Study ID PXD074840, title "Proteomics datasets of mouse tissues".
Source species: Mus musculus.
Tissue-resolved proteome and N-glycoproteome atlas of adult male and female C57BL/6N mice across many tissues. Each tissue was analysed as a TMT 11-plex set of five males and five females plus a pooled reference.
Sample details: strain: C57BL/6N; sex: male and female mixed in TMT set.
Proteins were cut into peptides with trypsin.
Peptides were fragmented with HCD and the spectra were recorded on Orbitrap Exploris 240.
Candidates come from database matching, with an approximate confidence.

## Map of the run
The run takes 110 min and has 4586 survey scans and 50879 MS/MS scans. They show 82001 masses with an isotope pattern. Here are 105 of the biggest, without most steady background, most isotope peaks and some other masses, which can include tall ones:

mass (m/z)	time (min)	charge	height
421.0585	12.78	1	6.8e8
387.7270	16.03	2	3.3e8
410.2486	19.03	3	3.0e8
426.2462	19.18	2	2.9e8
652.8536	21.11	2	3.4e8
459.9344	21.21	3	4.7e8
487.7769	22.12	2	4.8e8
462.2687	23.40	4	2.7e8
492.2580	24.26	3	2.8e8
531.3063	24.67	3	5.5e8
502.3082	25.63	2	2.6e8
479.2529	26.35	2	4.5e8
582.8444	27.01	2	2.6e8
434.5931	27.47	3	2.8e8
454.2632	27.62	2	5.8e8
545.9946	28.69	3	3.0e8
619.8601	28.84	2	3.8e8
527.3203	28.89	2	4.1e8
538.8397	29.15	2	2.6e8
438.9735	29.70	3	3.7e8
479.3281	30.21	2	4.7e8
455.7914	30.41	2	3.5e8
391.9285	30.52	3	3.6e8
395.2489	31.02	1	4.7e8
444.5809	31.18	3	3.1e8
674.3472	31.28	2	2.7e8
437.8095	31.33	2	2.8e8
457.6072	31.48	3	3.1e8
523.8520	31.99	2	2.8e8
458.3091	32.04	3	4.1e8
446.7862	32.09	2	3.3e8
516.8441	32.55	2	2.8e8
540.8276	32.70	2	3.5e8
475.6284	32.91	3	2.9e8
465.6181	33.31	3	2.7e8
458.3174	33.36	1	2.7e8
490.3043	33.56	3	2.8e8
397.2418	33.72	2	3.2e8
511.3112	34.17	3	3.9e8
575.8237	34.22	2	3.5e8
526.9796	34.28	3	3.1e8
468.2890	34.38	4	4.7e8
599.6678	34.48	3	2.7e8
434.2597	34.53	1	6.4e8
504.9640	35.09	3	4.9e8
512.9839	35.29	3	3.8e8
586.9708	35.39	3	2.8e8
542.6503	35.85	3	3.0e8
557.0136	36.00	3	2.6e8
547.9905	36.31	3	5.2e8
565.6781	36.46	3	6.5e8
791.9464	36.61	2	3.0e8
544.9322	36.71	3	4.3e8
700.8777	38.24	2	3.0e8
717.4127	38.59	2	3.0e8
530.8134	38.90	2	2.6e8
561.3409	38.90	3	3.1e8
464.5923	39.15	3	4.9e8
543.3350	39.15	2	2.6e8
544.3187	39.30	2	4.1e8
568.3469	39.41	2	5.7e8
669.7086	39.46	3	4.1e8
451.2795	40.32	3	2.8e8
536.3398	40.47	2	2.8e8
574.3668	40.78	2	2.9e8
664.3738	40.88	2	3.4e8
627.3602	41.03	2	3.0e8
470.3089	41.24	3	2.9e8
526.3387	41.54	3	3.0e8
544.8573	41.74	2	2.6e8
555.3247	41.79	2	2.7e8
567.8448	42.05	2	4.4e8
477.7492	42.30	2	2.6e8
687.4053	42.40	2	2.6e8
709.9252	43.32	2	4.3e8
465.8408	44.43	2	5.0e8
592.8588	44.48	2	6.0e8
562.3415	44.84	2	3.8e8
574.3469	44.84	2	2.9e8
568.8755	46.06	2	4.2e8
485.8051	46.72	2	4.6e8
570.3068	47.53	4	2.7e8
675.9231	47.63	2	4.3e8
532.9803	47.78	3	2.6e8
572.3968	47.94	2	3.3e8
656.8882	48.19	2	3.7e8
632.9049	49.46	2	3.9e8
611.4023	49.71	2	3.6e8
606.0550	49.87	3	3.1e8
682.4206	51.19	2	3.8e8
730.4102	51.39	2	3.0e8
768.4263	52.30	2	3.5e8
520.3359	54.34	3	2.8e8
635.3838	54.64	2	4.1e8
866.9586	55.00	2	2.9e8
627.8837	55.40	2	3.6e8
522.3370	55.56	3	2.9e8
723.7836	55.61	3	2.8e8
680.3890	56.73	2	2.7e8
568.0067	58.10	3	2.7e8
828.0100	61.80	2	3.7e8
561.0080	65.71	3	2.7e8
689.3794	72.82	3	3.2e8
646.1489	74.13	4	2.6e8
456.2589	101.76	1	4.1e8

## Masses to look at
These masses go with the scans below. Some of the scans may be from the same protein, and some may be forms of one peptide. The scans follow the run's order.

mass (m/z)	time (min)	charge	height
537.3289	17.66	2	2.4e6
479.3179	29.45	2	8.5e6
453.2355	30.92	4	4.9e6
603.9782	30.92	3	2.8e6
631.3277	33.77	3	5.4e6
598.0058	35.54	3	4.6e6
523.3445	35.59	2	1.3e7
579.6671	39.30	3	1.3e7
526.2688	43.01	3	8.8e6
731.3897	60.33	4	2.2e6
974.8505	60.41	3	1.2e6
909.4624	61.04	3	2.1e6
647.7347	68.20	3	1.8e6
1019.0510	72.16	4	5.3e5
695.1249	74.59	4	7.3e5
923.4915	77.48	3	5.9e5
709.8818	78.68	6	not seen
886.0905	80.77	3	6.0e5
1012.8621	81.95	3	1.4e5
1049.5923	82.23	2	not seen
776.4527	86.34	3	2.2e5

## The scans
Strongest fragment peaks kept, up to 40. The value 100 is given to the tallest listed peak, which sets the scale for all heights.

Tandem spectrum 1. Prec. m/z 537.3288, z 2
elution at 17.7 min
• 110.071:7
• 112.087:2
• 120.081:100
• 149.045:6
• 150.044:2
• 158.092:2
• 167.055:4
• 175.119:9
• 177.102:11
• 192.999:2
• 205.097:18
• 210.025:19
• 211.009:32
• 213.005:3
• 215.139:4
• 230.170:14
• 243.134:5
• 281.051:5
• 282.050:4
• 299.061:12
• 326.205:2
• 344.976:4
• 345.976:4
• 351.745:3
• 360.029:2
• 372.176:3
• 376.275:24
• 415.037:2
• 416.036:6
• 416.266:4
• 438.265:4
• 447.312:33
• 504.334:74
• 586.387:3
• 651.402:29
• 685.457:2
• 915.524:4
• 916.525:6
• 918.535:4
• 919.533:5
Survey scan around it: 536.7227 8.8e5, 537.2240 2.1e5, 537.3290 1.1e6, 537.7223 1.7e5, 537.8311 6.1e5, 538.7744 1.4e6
Putative peptide: LEEVAK(+229.16)R (confidence 0.40) or something else (confidence 0.60)
Protein: Cytochrome b5 type B (Cyb5b, Q9CQX2), if the peptide is right
Peak labels:
- 175.119: y1
- 351.745: y4++
- 416.266: y5++
- 243.134: b2
- 372.176: b3
- 158.092: y1-NH3
- 586.387: y3-NH3
- 685.457: y4-NH3
- 215.139: a2
- 112.087: immonium R-NH3
- 230.170: tag ion

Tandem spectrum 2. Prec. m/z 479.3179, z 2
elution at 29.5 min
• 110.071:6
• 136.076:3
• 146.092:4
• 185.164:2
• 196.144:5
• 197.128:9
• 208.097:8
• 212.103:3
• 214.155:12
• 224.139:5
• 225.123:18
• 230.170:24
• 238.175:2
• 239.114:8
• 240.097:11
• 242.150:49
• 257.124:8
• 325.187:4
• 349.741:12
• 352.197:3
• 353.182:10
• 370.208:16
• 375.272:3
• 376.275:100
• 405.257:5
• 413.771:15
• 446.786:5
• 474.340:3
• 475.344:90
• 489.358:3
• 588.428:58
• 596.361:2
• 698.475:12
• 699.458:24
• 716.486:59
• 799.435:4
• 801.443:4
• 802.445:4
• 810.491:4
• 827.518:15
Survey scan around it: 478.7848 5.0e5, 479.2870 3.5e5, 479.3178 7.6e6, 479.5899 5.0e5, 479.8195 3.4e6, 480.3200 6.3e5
Putative peptide: AGLIGGIK(+229.16) (confidence 0.30) or something else (confidence 0.70)
Protein: Aromatic-L-amino-acid decarboxylase (Ddc, O88533), if the peptide is right
Peak labels:
- 376.275: y1
- 489.358: y2
- 716.486: y5
- 242.150: b3
- 699.458: y5-NH3
- 224.139: b3-H2O
- 214.155: a3
- 230.170: tag ion

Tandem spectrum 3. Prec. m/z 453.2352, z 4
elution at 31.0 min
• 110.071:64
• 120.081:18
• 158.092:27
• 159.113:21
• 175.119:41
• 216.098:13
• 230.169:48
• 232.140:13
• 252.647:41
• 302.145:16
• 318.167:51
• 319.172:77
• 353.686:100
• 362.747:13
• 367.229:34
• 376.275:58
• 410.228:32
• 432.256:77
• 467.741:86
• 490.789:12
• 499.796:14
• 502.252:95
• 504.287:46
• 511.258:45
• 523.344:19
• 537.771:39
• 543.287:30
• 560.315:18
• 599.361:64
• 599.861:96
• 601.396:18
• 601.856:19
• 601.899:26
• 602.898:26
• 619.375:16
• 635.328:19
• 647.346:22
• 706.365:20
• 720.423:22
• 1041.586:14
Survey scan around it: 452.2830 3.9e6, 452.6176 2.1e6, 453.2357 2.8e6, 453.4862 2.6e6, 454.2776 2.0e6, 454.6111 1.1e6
Putative peptide: (+229.16)-HHMALDSAASQLSGR (confidence 0.99)
Protein: Receptor expression-enhancing protein 6 (Reep6, Q9JM62)
Peak labels:
- 175.119: y1
- 232.140: y2
- 319.172: y3
- 432.256: y4
- 560.315: y5
- 647.346: y6
- 367.229: b1
- 504.287: b2
- 252.647: b2++
- 635.328: b3
- 318.167: b3++
- 706.365: b4
- 353.686: b4++
- 410.228: b5++
- 467.741: b6++
- 511.258: b7++
- 158.092: y1-NH3
- 302.145: y3-NH3
- 543.287: y5-NH3
- 502.252: b7-H2O++
- 537.771: b8-H2O++
- 216.098: internal SQ
- 110.071: immonium H
- 230.169: tag ion

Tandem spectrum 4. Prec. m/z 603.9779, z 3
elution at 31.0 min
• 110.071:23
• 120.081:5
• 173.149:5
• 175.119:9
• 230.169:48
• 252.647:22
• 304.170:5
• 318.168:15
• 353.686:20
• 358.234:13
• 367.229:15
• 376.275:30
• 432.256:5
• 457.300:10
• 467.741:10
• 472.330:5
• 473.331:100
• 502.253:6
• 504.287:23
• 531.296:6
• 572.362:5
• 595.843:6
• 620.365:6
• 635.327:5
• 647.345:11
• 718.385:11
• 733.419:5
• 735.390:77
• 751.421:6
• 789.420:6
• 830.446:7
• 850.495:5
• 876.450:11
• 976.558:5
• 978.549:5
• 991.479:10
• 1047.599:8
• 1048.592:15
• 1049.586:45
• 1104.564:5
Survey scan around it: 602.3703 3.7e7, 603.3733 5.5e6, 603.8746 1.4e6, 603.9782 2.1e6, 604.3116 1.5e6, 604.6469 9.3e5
The same neutral mass as scan 3, at another charge and at about the same time. Shared peaks include scan 3's b2++, b3, b3++, b4++, b6++, y1, y4 and y6.
Putative peptide: (+229.16)-HHMALDSAASQLSGR (confidence 0.99)
Protein: Receptor expression-enhancing protein 6 (Reep6, Q9JM62)
Peak labels:
- 175.119: y1
- 432.256: y4
- 647.345: y6
- 718.385: y7
- 789.420: y8
- 876.450: y9
- 991.479: y10
- 1104.564: y11
- 367.229: b1
- 504.287: b2
- 252.647: b2++
- 635.327: b3
- 318.168: b3++
- 353.686: b4++
- 467.741: b6++
- 502.253: b7-H2O++
- 110.071: immonium H
- 230.169: tag ion

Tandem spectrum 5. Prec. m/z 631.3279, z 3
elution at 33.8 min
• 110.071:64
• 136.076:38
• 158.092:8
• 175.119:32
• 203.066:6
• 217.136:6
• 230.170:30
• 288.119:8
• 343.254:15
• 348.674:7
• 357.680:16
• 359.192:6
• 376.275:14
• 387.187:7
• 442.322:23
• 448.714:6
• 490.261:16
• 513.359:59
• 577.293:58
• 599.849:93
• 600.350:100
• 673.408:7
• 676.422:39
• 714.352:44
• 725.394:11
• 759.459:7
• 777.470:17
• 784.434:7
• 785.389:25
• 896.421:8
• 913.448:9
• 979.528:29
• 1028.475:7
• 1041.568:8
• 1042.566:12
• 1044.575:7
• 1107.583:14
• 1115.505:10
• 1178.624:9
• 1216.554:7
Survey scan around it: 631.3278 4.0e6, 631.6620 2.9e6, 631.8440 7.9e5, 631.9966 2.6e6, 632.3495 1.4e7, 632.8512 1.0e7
Putative peptide: (+229.16)-LVAYTSDQAHSSVER (confidence 0.99)
Protein: Aromatic-L-amino-acid decarboxylase (Ddc, O88533)
Peak labels:
- 175.119: y1
- 490.261: y4
- 577.293: y5
- 714.352: y6
- 357.680: y6++
- 785.389: y7
- 913.448: y8
- 1028.475: y9
- 1115.505: y10
- 1216.554: y11
- 343.254: b1
- 442.322: b2
- 513.359: b3
- 676.422: b4
- 777.470: b5
- 979.528: b7
- 1107.583: b8
- 1178.624: b9
- 158.092: y1-NH3
- 348.674: y6-H2O++
- 896.421: y8-NH3
- 448.714: y8-NH3++
- 759.459: b5-H2O
- 203.066: internal SD
- 110.071: immonium H
- 136.076: immonium Y
- 230.170: tag ion

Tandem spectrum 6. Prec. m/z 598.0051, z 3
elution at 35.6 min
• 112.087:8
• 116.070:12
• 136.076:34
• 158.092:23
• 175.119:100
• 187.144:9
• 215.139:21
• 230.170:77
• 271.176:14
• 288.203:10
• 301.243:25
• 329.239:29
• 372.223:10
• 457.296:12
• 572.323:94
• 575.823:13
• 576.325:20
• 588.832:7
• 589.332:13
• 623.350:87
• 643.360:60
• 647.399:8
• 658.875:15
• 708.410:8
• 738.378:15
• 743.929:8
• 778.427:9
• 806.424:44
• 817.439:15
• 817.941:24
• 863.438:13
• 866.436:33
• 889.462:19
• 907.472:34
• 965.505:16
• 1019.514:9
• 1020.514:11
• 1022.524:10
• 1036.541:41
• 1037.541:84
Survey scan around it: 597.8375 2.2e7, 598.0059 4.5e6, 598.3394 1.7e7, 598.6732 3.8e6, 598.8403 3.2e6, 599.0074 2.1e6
Putative peptide: (+229.16)-LAEK(+229.16)EETGVAMR (confidence 0.90)
Protein: Protein-glutamine gamma-glutamyltransferase 2 (Tgm2, P21981)
Peak labels:
- 175.119: y1
- 658.875: b8++
- 708.410: b9++
- 743.929: b10++
- 158.092: y1-NH3
- 112.087: immonium R-NH3
- 230.170: tag ion
Probably mixed in: (+229.16)-VQDAYTLR, charge 2, m/z 597.84; its peaks: y2 288.203, b2 457.296, b3 572.323, y5 623.350, b4 643.360, y6 738.378, b5 806.424, y7 866.436, b6 907.472

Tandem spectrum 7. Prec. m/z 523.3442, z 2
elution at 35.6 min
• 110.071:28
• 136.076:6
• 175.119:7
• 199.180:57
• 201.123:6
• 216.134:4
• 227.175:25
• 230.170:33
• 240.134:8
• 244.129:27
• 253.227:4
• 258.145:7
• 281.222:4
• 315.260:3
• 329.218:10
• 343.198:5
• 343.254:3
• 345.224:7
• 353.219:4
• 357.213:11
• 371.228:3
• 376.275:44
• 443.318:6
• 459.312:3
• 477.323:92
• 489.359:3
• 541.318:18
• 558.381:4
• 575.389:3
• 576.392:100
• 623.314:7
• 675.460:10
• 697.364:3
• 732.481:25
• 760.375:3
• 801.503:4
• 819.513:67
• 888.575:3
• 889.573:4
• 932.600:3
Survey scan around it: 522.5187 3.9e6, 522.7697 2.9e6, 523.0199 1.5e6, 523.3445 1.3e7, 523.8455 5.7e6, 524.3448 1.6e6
Putative peptide: ILSGVVTK(+229.16) (confidence 0.99)
Protein: Small ribosomal subunit protein uS17 (Rps11, P62281)
Peak labels:
- 376.275: y1
- 477.323: y2
- 576.392: y3
- 675.460: y4
- 732.481: y5
- 819.513: y6
- 932.600: y7
- 227.175: b2
- 371.228: b4
- 459.312: y2-H2O
- 558.381: y3-H2O
- 801.503: y6-H2O
- 353.219: b4-H2O
- 199.180: a2
- 201.123: internal LS
- 240.134: internal LSG-H2O
- 244.129: internal SGV
- 258.145: internal LSG
- 343.198: internal SGVV
- 357.213: internal LSGV
- 230.170: tag ion

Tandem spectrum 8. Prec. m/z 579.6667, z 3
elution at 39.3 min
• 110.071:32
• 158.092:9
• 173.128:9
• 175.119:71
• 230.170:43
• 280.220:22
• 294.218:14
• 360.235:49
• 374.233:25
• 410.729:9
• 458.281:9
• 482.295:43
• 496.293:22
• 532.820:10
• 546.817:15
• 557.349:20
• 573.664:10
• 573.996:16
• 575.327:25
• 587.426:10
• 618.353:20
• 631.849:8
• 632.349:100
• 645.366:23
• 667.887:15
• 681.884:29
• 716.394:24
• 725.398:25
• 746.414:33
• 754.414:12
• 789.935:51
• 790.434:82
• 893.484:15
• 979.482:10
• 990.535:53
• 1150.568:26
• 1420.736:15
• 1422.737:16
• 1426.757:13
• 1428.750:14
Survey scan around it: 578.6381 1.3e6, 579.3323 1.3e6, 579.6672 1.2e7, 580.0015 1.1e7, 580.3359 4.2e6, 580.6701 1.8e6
Putative peptide: (+229.16)-K(+229.16)C(+57.02)PFTGNVSIR (confidence 0.99)
Protein: Small ribosomal subunit protein uS17 (Rps11, P62281)
Peak labels:
- 175.119: y1
- 645.366: y6
- 746.414: y7
- 893.484: y8
- 990.535: y9
- 1150.568: y10
- 587.426: b1
- 294.218: b1++
- 374.233: b2++
- 496.293: b4++
- 546.817: b5++
- 575.327: b6++
- 632.349: b7++
- 681.884: b8++
- 725.398: b9++
- 158.092: y1-NH3
- 716.394: b9-H2O++
- 573.664: prec-H2O+++
- 573.996: prec-NH3+++
- 230.170: tag ion

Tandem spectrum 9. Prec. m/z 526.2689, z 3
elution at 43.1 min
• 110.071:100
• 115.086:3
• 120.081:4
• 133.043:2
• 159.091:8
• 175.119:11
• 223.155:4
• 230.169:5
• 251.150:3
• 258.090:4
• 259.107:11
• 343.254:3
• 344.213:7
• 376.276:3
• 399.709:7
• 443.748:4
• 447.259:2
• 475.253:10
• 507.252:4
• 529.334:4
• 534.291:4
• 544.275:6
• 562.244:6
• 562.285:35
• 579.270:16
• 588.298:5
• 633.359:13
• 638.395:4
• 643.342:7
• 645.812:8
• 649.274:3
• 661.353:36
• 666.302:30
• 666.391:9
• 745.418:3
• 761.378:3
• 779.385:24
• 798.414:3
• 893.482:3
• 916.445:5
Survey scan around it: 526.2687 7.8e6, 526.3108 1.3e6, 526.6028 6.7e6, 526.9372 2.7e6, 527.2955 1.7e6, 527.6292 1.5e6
Putative peptide: (+229.16)-NMSVHLSPC(+57.02)FR (confidence 0.99)
Protein: Small ribosomal subunit protein uS17 (Rps11, P62281)
Peak labels:
- 175.119: y1
- 579.270: y4
- 666.302: y5
- 779.385: y6
- 916.445: y7
- 344.213: b1
- 475.253: b2
- 562.285: b3
- 661.353: b4
- 798.414: b5
- 399.709: b5++
- 562.244: y4-NH3
- 649.274: y5-NH3
- 761.378: y6-H2O
- 544.275: b3-H2O
- 643.342: b4-H2O
- 893.482: b6-H2O
- 447.259: a2
- 534.291: a3
- 633.359: a4
- 223.155: internal HL-CO
- 251.150: internal HL
- 258.090: internal PC(+57.02)
- 110.071: immonium H
- 120.081: immonium F
- 133.043: immonium C(cam)
- 230.169: tag ion

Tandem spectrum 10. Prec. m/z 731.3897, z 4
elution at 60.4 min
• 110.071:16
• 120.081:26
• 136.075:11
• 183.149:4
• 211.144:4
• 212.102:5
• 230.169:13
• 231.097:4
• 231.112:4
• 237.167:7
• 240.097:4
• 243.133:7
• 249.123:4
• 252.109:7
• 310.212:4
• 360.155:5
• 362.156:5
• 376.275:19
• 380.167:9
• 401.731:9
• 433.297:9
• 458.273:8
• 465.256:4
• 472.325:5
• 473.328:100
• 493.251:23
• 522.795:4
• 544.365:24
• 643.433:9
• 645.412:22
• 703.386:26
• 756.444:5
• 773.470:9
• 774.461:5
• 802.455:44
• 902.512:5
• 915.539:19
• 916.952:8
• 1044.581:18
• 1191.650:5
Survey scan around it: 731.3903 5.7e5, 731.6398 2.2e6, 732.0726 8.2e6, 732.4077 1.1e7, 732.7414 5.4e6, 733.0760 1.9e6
Putative peptide: (+229.16)-AANLYASSPHSEFLDYVNAPIGK(+229.16) (confidence 0.60) or something else (confidence 0.40)
Protein: Hydroxyacid-oxoacid transhydrogenase, mitochondrial (Adhfe1, Q8R0N6), if the peptide is right
Peak labels:
- 376.275: y1
- 433.297: y2
- 643.433: y4
- 916.952: b15++
- 110.071: immonium H
- 120.081: immonium F
- 136.075: immonium Y
- 230.169: tag ion

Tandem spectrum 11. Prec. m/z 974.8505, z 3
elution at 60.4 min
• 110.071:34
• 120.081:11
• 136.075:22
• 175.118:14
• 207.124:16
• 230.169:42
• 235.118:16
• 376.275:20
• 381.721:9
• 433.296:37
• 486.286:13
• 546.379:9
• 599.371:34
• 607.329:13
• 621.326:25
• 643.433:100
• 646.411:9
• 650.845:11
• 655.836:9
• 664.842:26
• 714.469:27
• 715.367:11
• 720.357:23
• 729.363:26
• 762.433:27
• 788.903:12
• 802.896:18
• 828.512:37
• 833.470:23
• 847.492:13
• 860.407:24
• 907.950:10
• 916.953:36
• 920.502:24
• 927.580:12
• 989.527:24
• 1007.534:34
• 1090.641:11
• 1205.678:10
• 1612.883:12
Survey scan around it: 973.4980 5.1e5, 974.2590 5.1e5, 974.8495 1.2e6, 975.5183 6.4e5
Putative peptide: (+229.16)-AANLYASSPHSEFLDYVNAPIGK(+229.16) (confidence 0.99)
Protein: Hydroxyacid-oxoacid transhydrogenase, mitochondrial (Adhfe1, Q8R0N6)
Peak labels:
- 376.275: y1
- 433.296: y2
- 546.379: y3
- 643.433: y4
- 714.469: y5
- 828.512: y6
- 927.580: y7
- 1090.641: y8
- 1205.678: y9
- 486.286: b3
- 599.371: b4
- 762.433: b5
- 833.470: b6
- 920.502: b7
- 1007.534: b8
- 621.326: b10++
- 664.842: b11++
- 729.363: b12++
- 802.896: b13++
- 916.953: b15++
- 989.527: b8-H2O
- 655.836: b11-H2O++
- 720.357: b12-H2O++
- 907.950: b15-H2O++
- 207.124: internal PH-CO
- 235.118: internal PH
- 110.071: immonium H
- 120.081: immonium F
- 136.075: immonium Y
- 230.169: tag ion

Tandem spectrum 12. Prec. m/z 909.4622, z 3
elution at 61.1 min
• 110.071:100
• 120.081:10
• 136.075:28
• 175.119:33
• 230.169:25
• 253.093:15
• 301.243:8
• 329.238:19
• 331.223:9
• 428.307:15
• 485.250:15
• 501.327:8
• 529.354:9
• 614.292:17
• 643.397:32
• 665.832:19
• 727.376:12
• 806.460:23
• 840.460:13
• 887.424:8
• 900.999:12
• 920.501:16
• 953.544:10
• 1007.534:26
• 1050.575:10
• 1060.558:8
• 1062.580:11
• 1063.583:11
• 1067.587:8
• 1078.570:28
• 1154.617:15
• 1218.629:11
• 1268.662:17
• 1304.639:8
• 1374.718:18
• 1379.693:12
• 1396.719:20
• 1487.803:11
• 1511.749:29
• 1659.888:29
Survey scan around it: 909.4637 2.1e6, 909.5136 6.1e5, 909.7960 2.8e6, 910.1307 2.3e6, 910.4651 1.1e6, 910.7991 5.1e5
Putative peptide: (+229.16)-VVTNYNSAHDQNSNLLIEYFR (confidence 0.99)
Protein: Protein-glutamine gamma-glutamyltransferase 2 (Tgm2, P21981)
Peak labels:
- 175.119: y1
- 485.250: y3
- 614.292: y4
- 727.376: y5
- 840.460: y6
- 953.544: y7
- 1067.587: y8
- 1154.617: y9
- 1268.662: y10
- 1396.719: y11
- 1511.749: y12
- 329.238: b1
- 428.307: b2
- 529.354: b3
- 643.397: b4
- 806.460: b5
- 920.501: b6
- 1007.534: b7
- 1078.570: b8
- 665.832: b10++
- 887.424: b14++
- 1379.693: y11-NH3
- 1060.558: b8-H2O
- 301.243: a1
- 1050.575: a8
- 253.093: internal HD
- 110.071: immonium H
- 120.081: immonium F
- 136.075: immonium Y
- 230.169: tag ion

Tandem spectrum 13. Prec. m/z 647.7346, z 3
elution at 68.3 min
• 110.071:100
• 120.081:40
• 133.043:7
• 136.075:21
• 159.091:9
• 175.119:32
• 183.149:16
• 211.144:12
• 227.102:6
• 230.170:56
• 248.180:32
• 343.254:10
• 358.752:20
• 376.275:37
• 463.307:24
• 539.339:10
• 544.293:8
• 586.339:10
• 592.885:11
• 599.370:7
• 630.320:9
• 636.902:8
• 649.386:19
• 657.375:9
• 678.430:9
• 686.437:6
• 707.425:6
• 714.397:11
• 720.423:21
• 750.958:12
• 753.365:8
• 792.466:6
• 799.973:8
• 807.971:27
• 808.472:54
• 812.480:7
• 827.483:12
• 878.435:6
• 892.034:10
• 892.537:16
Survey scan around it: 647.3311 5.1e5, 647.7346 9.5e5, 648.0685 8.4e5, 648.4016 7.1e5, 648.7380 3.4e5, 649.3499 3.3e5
Putative peptide: (+229.16)-IQDAGLVLADALRK(+229.16) (confidence 0.99)
Protein: Hydroxyacid-oxoacid transhydrogenase, mitochondrial (Adhfe1, Q8R0N6)
Peak labels:
- 376.275: y1
- 358.752: y4++
- 678.430: y11++
- 799.973: y13++
- 343.254: b1
- 586.339: b3
- 657.375: b4
- 714.397: b5
- 827.483: b6
- 230.170: tag ion

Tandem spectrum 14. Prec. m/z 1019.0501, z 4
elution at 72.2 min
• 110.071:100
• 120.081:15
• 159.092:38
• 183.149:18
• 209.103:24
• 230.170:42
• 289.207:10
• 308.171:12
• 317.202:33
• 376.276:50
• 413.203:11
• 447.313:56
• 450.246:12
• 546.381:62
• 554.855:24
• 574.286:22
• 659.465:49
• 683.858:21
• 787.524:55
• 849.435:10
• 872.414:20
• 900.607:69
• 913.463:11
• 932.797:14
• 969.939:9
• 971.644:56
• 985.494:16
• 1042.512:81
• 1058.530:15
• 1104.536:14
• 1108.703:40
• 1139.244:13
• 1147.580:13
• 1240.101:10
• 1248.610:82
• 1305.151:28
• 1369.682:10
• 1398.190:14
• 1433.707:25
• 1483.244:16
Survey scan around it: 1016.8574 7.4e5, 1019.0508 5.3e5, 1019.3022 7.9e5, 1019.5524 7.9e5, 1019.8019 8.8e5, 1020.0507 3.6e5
Putative peptide: (+229.16)-SPC(+57.02)PSNPIQRPAYQGSNPISDIWAVHALQIVAK(+229.16) (confidence 0.99)
Protein: Hydroxyacid-oxoacid transhydrogenase, mitochondrial (Adhfe1, Q8R0N6)
Peak labels:
- 376.276: y1
- 447.313: y2
- 546.381: y3
- 659.465: y4
- 787.524: y5
- 900.607: y6
- 971.644: y7
- 1108.703: y8
- 554.855: y8++
- 317.202: b1
- 574.286: b3
- 872.414: b6
- 683.858: b10++
- 849.435: b13++
- 913.463: b14++
- 985.494: b16++
- 1042.512: b17++
- 1147.580: b19++
- 1248.610: b21++
- 1305.151: b22++
- 1398.190: b23++
- 1433.707: b24++
- 1483.244: b25++
- 1058.530: b27+++
- 1240.101: b21-NH3++
- 289.207: a1
- 209.103: internal HA
- 308.171: internal AVH
- 413.203: internal PISD
- 450.246: internal HALQ
- 110.071: immonium H
- 159.092: immonium W
- 230.170: tag ion

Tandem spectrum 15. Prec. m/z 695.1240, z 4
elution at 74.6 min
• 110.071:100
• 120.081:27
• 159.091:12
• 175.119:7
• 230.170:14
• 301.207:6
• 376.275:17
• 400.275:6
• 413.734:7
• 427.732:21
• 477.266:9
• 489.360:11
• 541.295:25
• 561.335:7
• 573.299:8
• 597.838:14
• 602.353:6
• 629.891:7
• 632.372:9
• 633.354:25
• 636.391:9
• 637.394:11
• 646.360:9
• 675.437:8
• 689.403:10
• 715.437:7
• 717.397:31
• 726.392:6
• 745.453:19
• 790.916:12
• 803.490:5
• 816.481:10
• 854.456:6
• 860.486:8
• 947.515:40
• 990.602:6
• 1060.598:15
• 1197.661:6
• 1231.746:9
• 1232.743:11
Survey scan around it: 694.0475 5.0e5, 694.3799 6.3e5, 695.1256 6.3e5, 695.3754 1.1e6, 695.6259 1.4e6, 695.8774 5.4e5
Putative peptide: (+229.16)-TVESAHVQLAWEHISDLASSVLR (confidence 0.99)
Protein: Aromatic-L-amino-acid decarboxylase (Ddc, O88533)
Peak labels:
- 175.119: y1
- 561.335: y5
- 632.372: y6
- 745.453: y7
- 860.486: y8
- 947.515: y9
- 1060.598: y10
- 1197.661: y11
- 646.360: b4
- 717.397: b5
- 854.456: b6
- 427.732: b6++
- 477.266: b7++
- 541.295: b8++
- 597.838: b9++
- 633.354: b10++
- 726.392: b11++
- 790.916: b12++
- 573.299: b13+++
- 689.403: a5
- 110.071: immonium H
- 159.091: immonium W
- 230.170: tag ion
Probably mixed in: (+229.16)-AVAMLWK(+229.16)L, charge 2, m/z 695.44; its peaks: b2 400.275, y2 489.360, b4 602.353, y3 675.437, b5 715.437, y6 990.602

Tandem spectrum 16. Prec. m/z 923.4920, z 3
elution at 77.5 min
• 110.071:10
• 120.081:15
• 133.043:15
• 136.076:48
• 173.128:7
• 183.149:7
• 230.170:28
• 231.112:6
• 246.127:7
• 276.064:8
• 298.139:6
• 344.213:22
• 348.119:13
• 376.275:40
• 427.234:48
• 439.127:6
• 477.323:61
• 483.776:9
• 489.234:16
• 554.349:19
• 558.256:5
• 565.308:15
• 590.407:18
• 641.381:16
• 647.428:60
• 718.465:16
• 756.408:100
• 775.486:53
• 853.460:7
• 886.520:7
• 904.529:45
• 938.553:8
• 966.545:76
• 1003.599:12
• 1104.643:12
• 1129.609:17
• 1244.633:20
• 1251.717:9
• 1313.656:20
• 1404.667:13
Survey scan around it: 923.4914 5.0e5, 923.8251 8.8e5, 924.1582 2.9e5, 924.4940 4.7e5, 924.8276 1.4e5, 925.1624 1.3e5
Putative peptide: (+229.16)-NPLSDPLYDC(+57.02)IFTVEGAGLTK(+229.16) (confidence 0.99)
Protein: Protein-glutamine gamma-glutamyltransferase 2 (Tgm2, P21981)
Peak labels:
- 376.275: y1
- 477.323: y2
- 590.407: y3
- 647.428: y4
- 718.465: y5
- 775.486: y6
- 904.529: y7
- 1003.599: y8
- 1104.643: y9
- 1251.717: y10
- 344.213: b1
- 554.349: b3
- 641.381: b4
- 756.408: b5
- 853.460: b6
- 966.545: b7
- 1129.609: b8
- 1244.633: b9
- 1404.667: b10
- 886.520: y7-H2O
- 938.553: a7
- 276.064: internal DC(+57.02)
- 439.127: internal YDC(+57.02)
- 489.234: internal DPLY
- 120.081: immonium F
- 133.043: immonium C(cam)
- 136.076: immonium Y
- 230.170: tag ion

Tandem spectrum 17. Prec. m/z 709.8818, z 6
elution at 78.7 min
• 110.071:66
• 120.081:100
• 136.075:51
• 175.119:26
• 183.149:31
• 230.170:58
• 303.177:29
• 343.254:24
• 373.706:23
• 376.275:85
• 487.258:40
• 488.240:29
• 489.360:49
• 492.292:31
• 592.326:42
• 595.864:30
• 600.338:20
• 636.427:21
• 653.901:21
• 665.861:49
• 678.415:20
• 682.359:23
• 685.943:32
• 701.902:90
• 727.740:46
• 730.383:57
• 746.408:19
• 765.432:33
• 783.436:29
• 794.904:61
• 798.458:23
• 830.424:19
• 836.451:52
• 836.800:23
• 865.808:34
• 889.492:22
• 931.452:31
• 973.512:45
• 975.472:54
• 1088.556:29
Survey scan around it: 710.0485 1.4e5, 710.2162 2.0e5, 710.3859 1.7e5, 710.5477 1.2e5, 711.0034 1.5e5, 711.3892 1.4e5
Putative peptide: (+229.16)-FSQMLHPIFEEASDVIK(+229.16)EEYPDK(+229.16)NQVVFAR (confidence 0.99)
Protein: Endoplasmic reticulum resident protein 44 (Erp44, Q9D1Q6)
Peak labels:
- 175.119: y1
- 492.292: y4
- 595.864: y8++
- 701.902: y10++
- 783.436: y11++
- 727.740: y14+++
- 765.432: y15+++
- 798.458: y16+++
- 836.800: y17+++
- 865.808: y18+++
- 889.492: y19+++
- 592.326: b3
- 836.451: b5
- 973.512: b6
- 487.258: b6++
- 665.861: b9++
- 730.383: b10++
- 794.904: b11++
- 830.424: b12++
- 931.452: b14++
- 110.071: immonium H
- 120.081: immonium F
- 136.075: immonium Y
- 230.170: tag ion

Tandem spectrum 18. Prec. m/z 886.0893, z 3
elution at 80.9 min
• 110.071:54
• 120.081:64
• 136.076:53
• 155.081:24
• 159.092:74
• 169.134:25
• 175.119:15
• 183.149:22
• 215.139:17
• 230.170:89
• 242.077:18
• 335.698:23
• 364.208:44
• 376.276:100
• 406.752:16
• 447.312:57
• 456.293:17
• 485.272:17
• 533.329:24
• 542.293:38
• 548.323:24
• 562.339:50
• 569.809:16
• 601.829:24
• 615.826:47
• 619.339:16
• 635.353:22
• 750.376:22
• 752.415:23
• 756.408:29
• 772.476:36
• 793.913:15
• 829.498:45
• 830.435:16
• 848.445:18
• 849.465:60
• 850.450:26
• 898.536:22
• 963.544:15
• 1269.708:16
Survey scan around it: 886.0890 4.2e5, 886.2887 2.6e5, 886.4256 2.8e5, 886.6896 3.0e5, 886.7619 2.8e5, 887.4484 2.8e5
Putative peptide: no reliable match

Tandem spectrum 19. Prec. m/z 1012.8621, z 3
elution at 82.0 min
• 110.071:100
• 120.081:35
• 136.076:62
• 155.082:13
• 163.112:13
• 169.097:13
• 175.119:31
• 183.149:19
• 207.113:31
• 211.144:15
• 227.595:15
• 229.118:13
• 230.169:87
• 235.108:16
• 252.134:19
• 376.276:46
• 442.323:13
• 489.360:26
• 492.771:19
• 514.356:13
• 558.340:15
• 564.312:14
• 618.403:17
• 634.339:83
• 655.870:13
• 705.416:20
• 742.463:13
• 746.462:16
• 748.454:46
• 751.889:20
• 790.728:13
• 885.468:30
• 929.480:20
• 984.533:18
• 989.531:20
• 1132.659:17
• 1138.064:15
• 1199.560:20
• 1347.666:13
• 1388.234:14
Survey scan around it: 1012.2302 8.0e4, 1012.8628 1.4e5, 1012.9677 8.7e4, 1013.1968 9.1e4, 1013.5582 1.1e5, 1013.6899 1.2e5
Putative peptide: (+229.16)-IAGSFLPFLDEDRLEDLGVSSLEER (confidence 0.85) or something else (confidence 0.15)
Protein: Deoxynucleoside triphosphate triphosphohydrolase SAMHD1 (Samhd1, Q60710)
Peak labels:
- 175.119: y1
- 989.531: y9
- 751.889: y13++
- 1347.666: y24++
- 558.340: b4
- 705.416: b5
- 120.081: immonium F
- 230.169: tag ion

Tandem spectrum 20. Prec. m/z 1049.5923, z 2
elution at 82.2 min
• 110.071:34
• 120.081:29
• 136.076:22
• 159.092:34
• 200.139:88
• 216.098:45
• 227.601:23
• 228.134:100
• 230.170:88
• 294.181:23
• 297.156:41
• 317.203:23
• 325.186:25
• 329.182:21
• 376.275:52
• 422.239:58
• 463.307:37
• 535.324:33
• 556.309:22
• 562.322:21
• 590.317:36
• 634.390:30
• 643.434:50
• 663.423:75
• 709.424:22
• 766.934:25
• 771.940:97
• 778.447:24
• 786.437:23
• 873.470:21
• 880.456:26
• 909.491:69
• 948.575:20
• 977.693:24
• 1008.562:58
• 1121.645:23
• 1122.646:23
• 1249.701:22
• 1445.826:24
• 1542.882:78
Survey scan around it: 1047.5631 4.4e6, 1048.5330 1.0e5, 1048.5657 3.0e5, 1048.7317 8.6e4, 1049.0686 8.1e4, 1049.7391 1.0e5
Putative peptide: NLSQLPPVQIVMDSLSK(+229.16) (confidence 0.99)
Protein: Hydroxyacid-oxoacid transhydrogenase, mitochondrial (Adhfe1, Q8R0N6)
Peak labels:
- 376.275: y1
- 463.307: y2
- 663.423: y4
- 778.447: y5
- 909.491: y6
- 1008.562: y7
- 1121.645: y8
- 1249.701: y9
- 1445.826: y11
- 1542.882: y12
- 771.940: y12++
- 228.134: b2
- 556.309: b5
- 297.156: b3-H2O
- 200.139: a2
- 216.098: internal SQ
- 294.181: internal PPV
- 325.186: internal PVQ
- 329.182: internal LSQ
- 422.239: internal PPVQ
- 535.324: internal PPVQI
- 634.390: internal PPVQIV
- 230.170: tag ion
- 1122.646: y8 13C

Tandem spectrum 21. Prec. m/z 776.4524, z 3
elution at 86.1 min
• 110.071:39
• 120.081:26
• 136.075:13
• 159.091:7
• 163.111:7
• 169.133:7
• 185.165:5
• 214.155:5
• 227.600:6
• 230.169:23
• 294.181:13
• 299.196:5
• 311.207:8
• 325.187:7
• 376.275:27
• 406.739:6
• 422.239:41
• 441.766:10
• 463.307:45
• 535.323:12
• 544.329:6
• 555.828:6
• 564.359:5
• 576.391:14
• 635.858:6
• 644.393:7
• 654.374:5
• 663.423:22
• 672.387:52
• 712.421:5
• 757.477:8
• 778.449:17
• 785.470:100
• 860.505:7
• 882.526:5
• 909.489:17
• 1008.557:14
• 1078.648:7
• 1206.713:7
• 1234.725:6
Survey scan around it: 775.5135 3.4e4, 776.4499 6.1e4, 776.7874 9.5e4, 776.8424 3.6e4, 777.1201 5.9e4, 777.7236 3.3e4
Compared with scan 20, this peptide measures about 229.17 Da heavier. Shared peaks include scan 20's y1, y2, y4, y5, y6 and y7. Shifted by that mass: that scan's b5 to 785.470.
Putative peptide: (+229.16)-NLSQLPPVQIVMDSLSK(+229.16) (confidence 0.99)
Protein: Hydroxyacid-oxoacid transhydrogenase, mitochondrial (Adhfe1, Q8R0N6)
Peak labels:
- 376.275: y1
- 463.307: y2
- 576.391: y3
- 663.423: y4
- 778.449: y5
- 909.489: y6
- 1008.557: y7
- 544.329: b3
- 672.387: b4
- 785.470: b5
- 882.526: b6
- 1078.648: b8
- 1206.713: b9
- 654.374: b4-H2O
- 644.393: a4
- 757.477: a5
- 294.181: internal PPV
- 325.187: internal PVQ
- 422.239: internal PPVQ
- 535.323: internal PPVQI
- 230.169: tag ion

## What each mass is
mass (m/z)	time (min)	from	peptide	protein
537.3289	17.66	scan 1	LEEVAK(+229.16)R (only a guess)	Cyb5b, if the peptide is right
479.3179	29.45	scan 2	AGLIGGIK(+229.16) (only a guess)	Ddc, if the peptide is right
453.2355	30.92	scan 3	(+229.16)-HHMALDSAASQLSGR	Reep6
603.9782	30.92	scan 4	(+229.16)-HHMALDSAASQLSGR	Reep6
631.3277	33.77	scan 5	(+229.16)-LVAYTSDQAHSSVER	Ddc
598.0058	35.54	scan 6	(+229.16)-LAEK(+229.16)EETGVAMR	Tgm2
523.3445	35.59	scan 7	ILSGVVTK(+229.16)	Rps11
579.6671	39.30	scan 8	(+229.16)-K(+229.16)C(+57.02)PFTGNVSIR	Rps11
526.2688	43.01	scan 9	(+229.16)-NMSVHLSPC(+57.02)FR	Rps11
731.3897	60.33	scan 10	(+229.16)-AANLYASSPHSEFLDYVNAPIGK(+229.16) (uncertain)	Adhfe1, if the peptide is right
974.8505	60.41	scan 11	(+229.16)-AANLYASSPHSEFLDYVNAPIGK(+229.16)	Adhfe1
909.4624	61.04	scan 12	(+229.16)-VVTNYNSAHDQNSNLLIEYFR	Tgm2
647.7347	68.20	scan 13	(+229.16)-IQDAGLVLADALRK(+229.16)	Adhfe1
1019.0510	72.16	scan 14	(+229.16)-SPC(+57.02)PSNPIQRPAYQGSNPISDIWAVHALQIVAK(+229.16)	Adhfe1
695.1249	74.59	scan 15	(+229.16)-TVESAHVQLAWEHISDLASSVLR	Ddc
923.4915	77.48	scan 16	(+229.16)-NPLSDPLYDC(+57.02)IFTVEGAGLTK(+229.16)	Tgm2
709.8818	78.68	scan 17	(+229.16)-FSQMLHPIFEEASDVIK(+229.16)EEYPDK(+229.16)NQVVFAR	Erp44
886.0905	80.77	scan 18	unlabelled	-
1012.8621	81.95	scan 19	(+229.16)-IAGSFLPFLDEDRLEDLGVSSLEER	Samhd1
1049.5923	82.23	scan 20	NLSQLPPVQIVMDSLSK(+229.16)	Adhfe1
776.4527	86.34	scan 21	(+229.16)-NLSQLPPVQIVMDSLSK(+229.16)	Adhfe1

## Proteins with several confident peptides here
- Scans 5 and 15: 2 peptides of Aromatic-L-amino-acid decarboxylase (Ddc, O88533). These scans cover residues 183-197 and 454-476 of its 480 residues. Scan 2 may belong here too.
- Scans 6, 12 and 16: 3 peptides of Protein-glutamine gamma-glutamyltransferase 2 (Tgm2, P21981). These scans cover residues 297-317, 465-476 and 610-630 of its 686 residues.
- Scans 7, 8 and 9: 3 peptides of Small ribosomal subunit protein uS17 (Rps11, P62281). These scans cover residues 59-69, 72-79 and 108-118 of its 158 residues.
- Scans 11, 13, 14, 20 and 21: 4 peptides of Hydroxyacid-oxoacid transhydrogenase, mitochondrial (Adhfe1, Q8R0N6). These scans cover residues 81-97, 146-168, 258-290 and 394-407 of its 465 residues. Scan 10 may belong here too.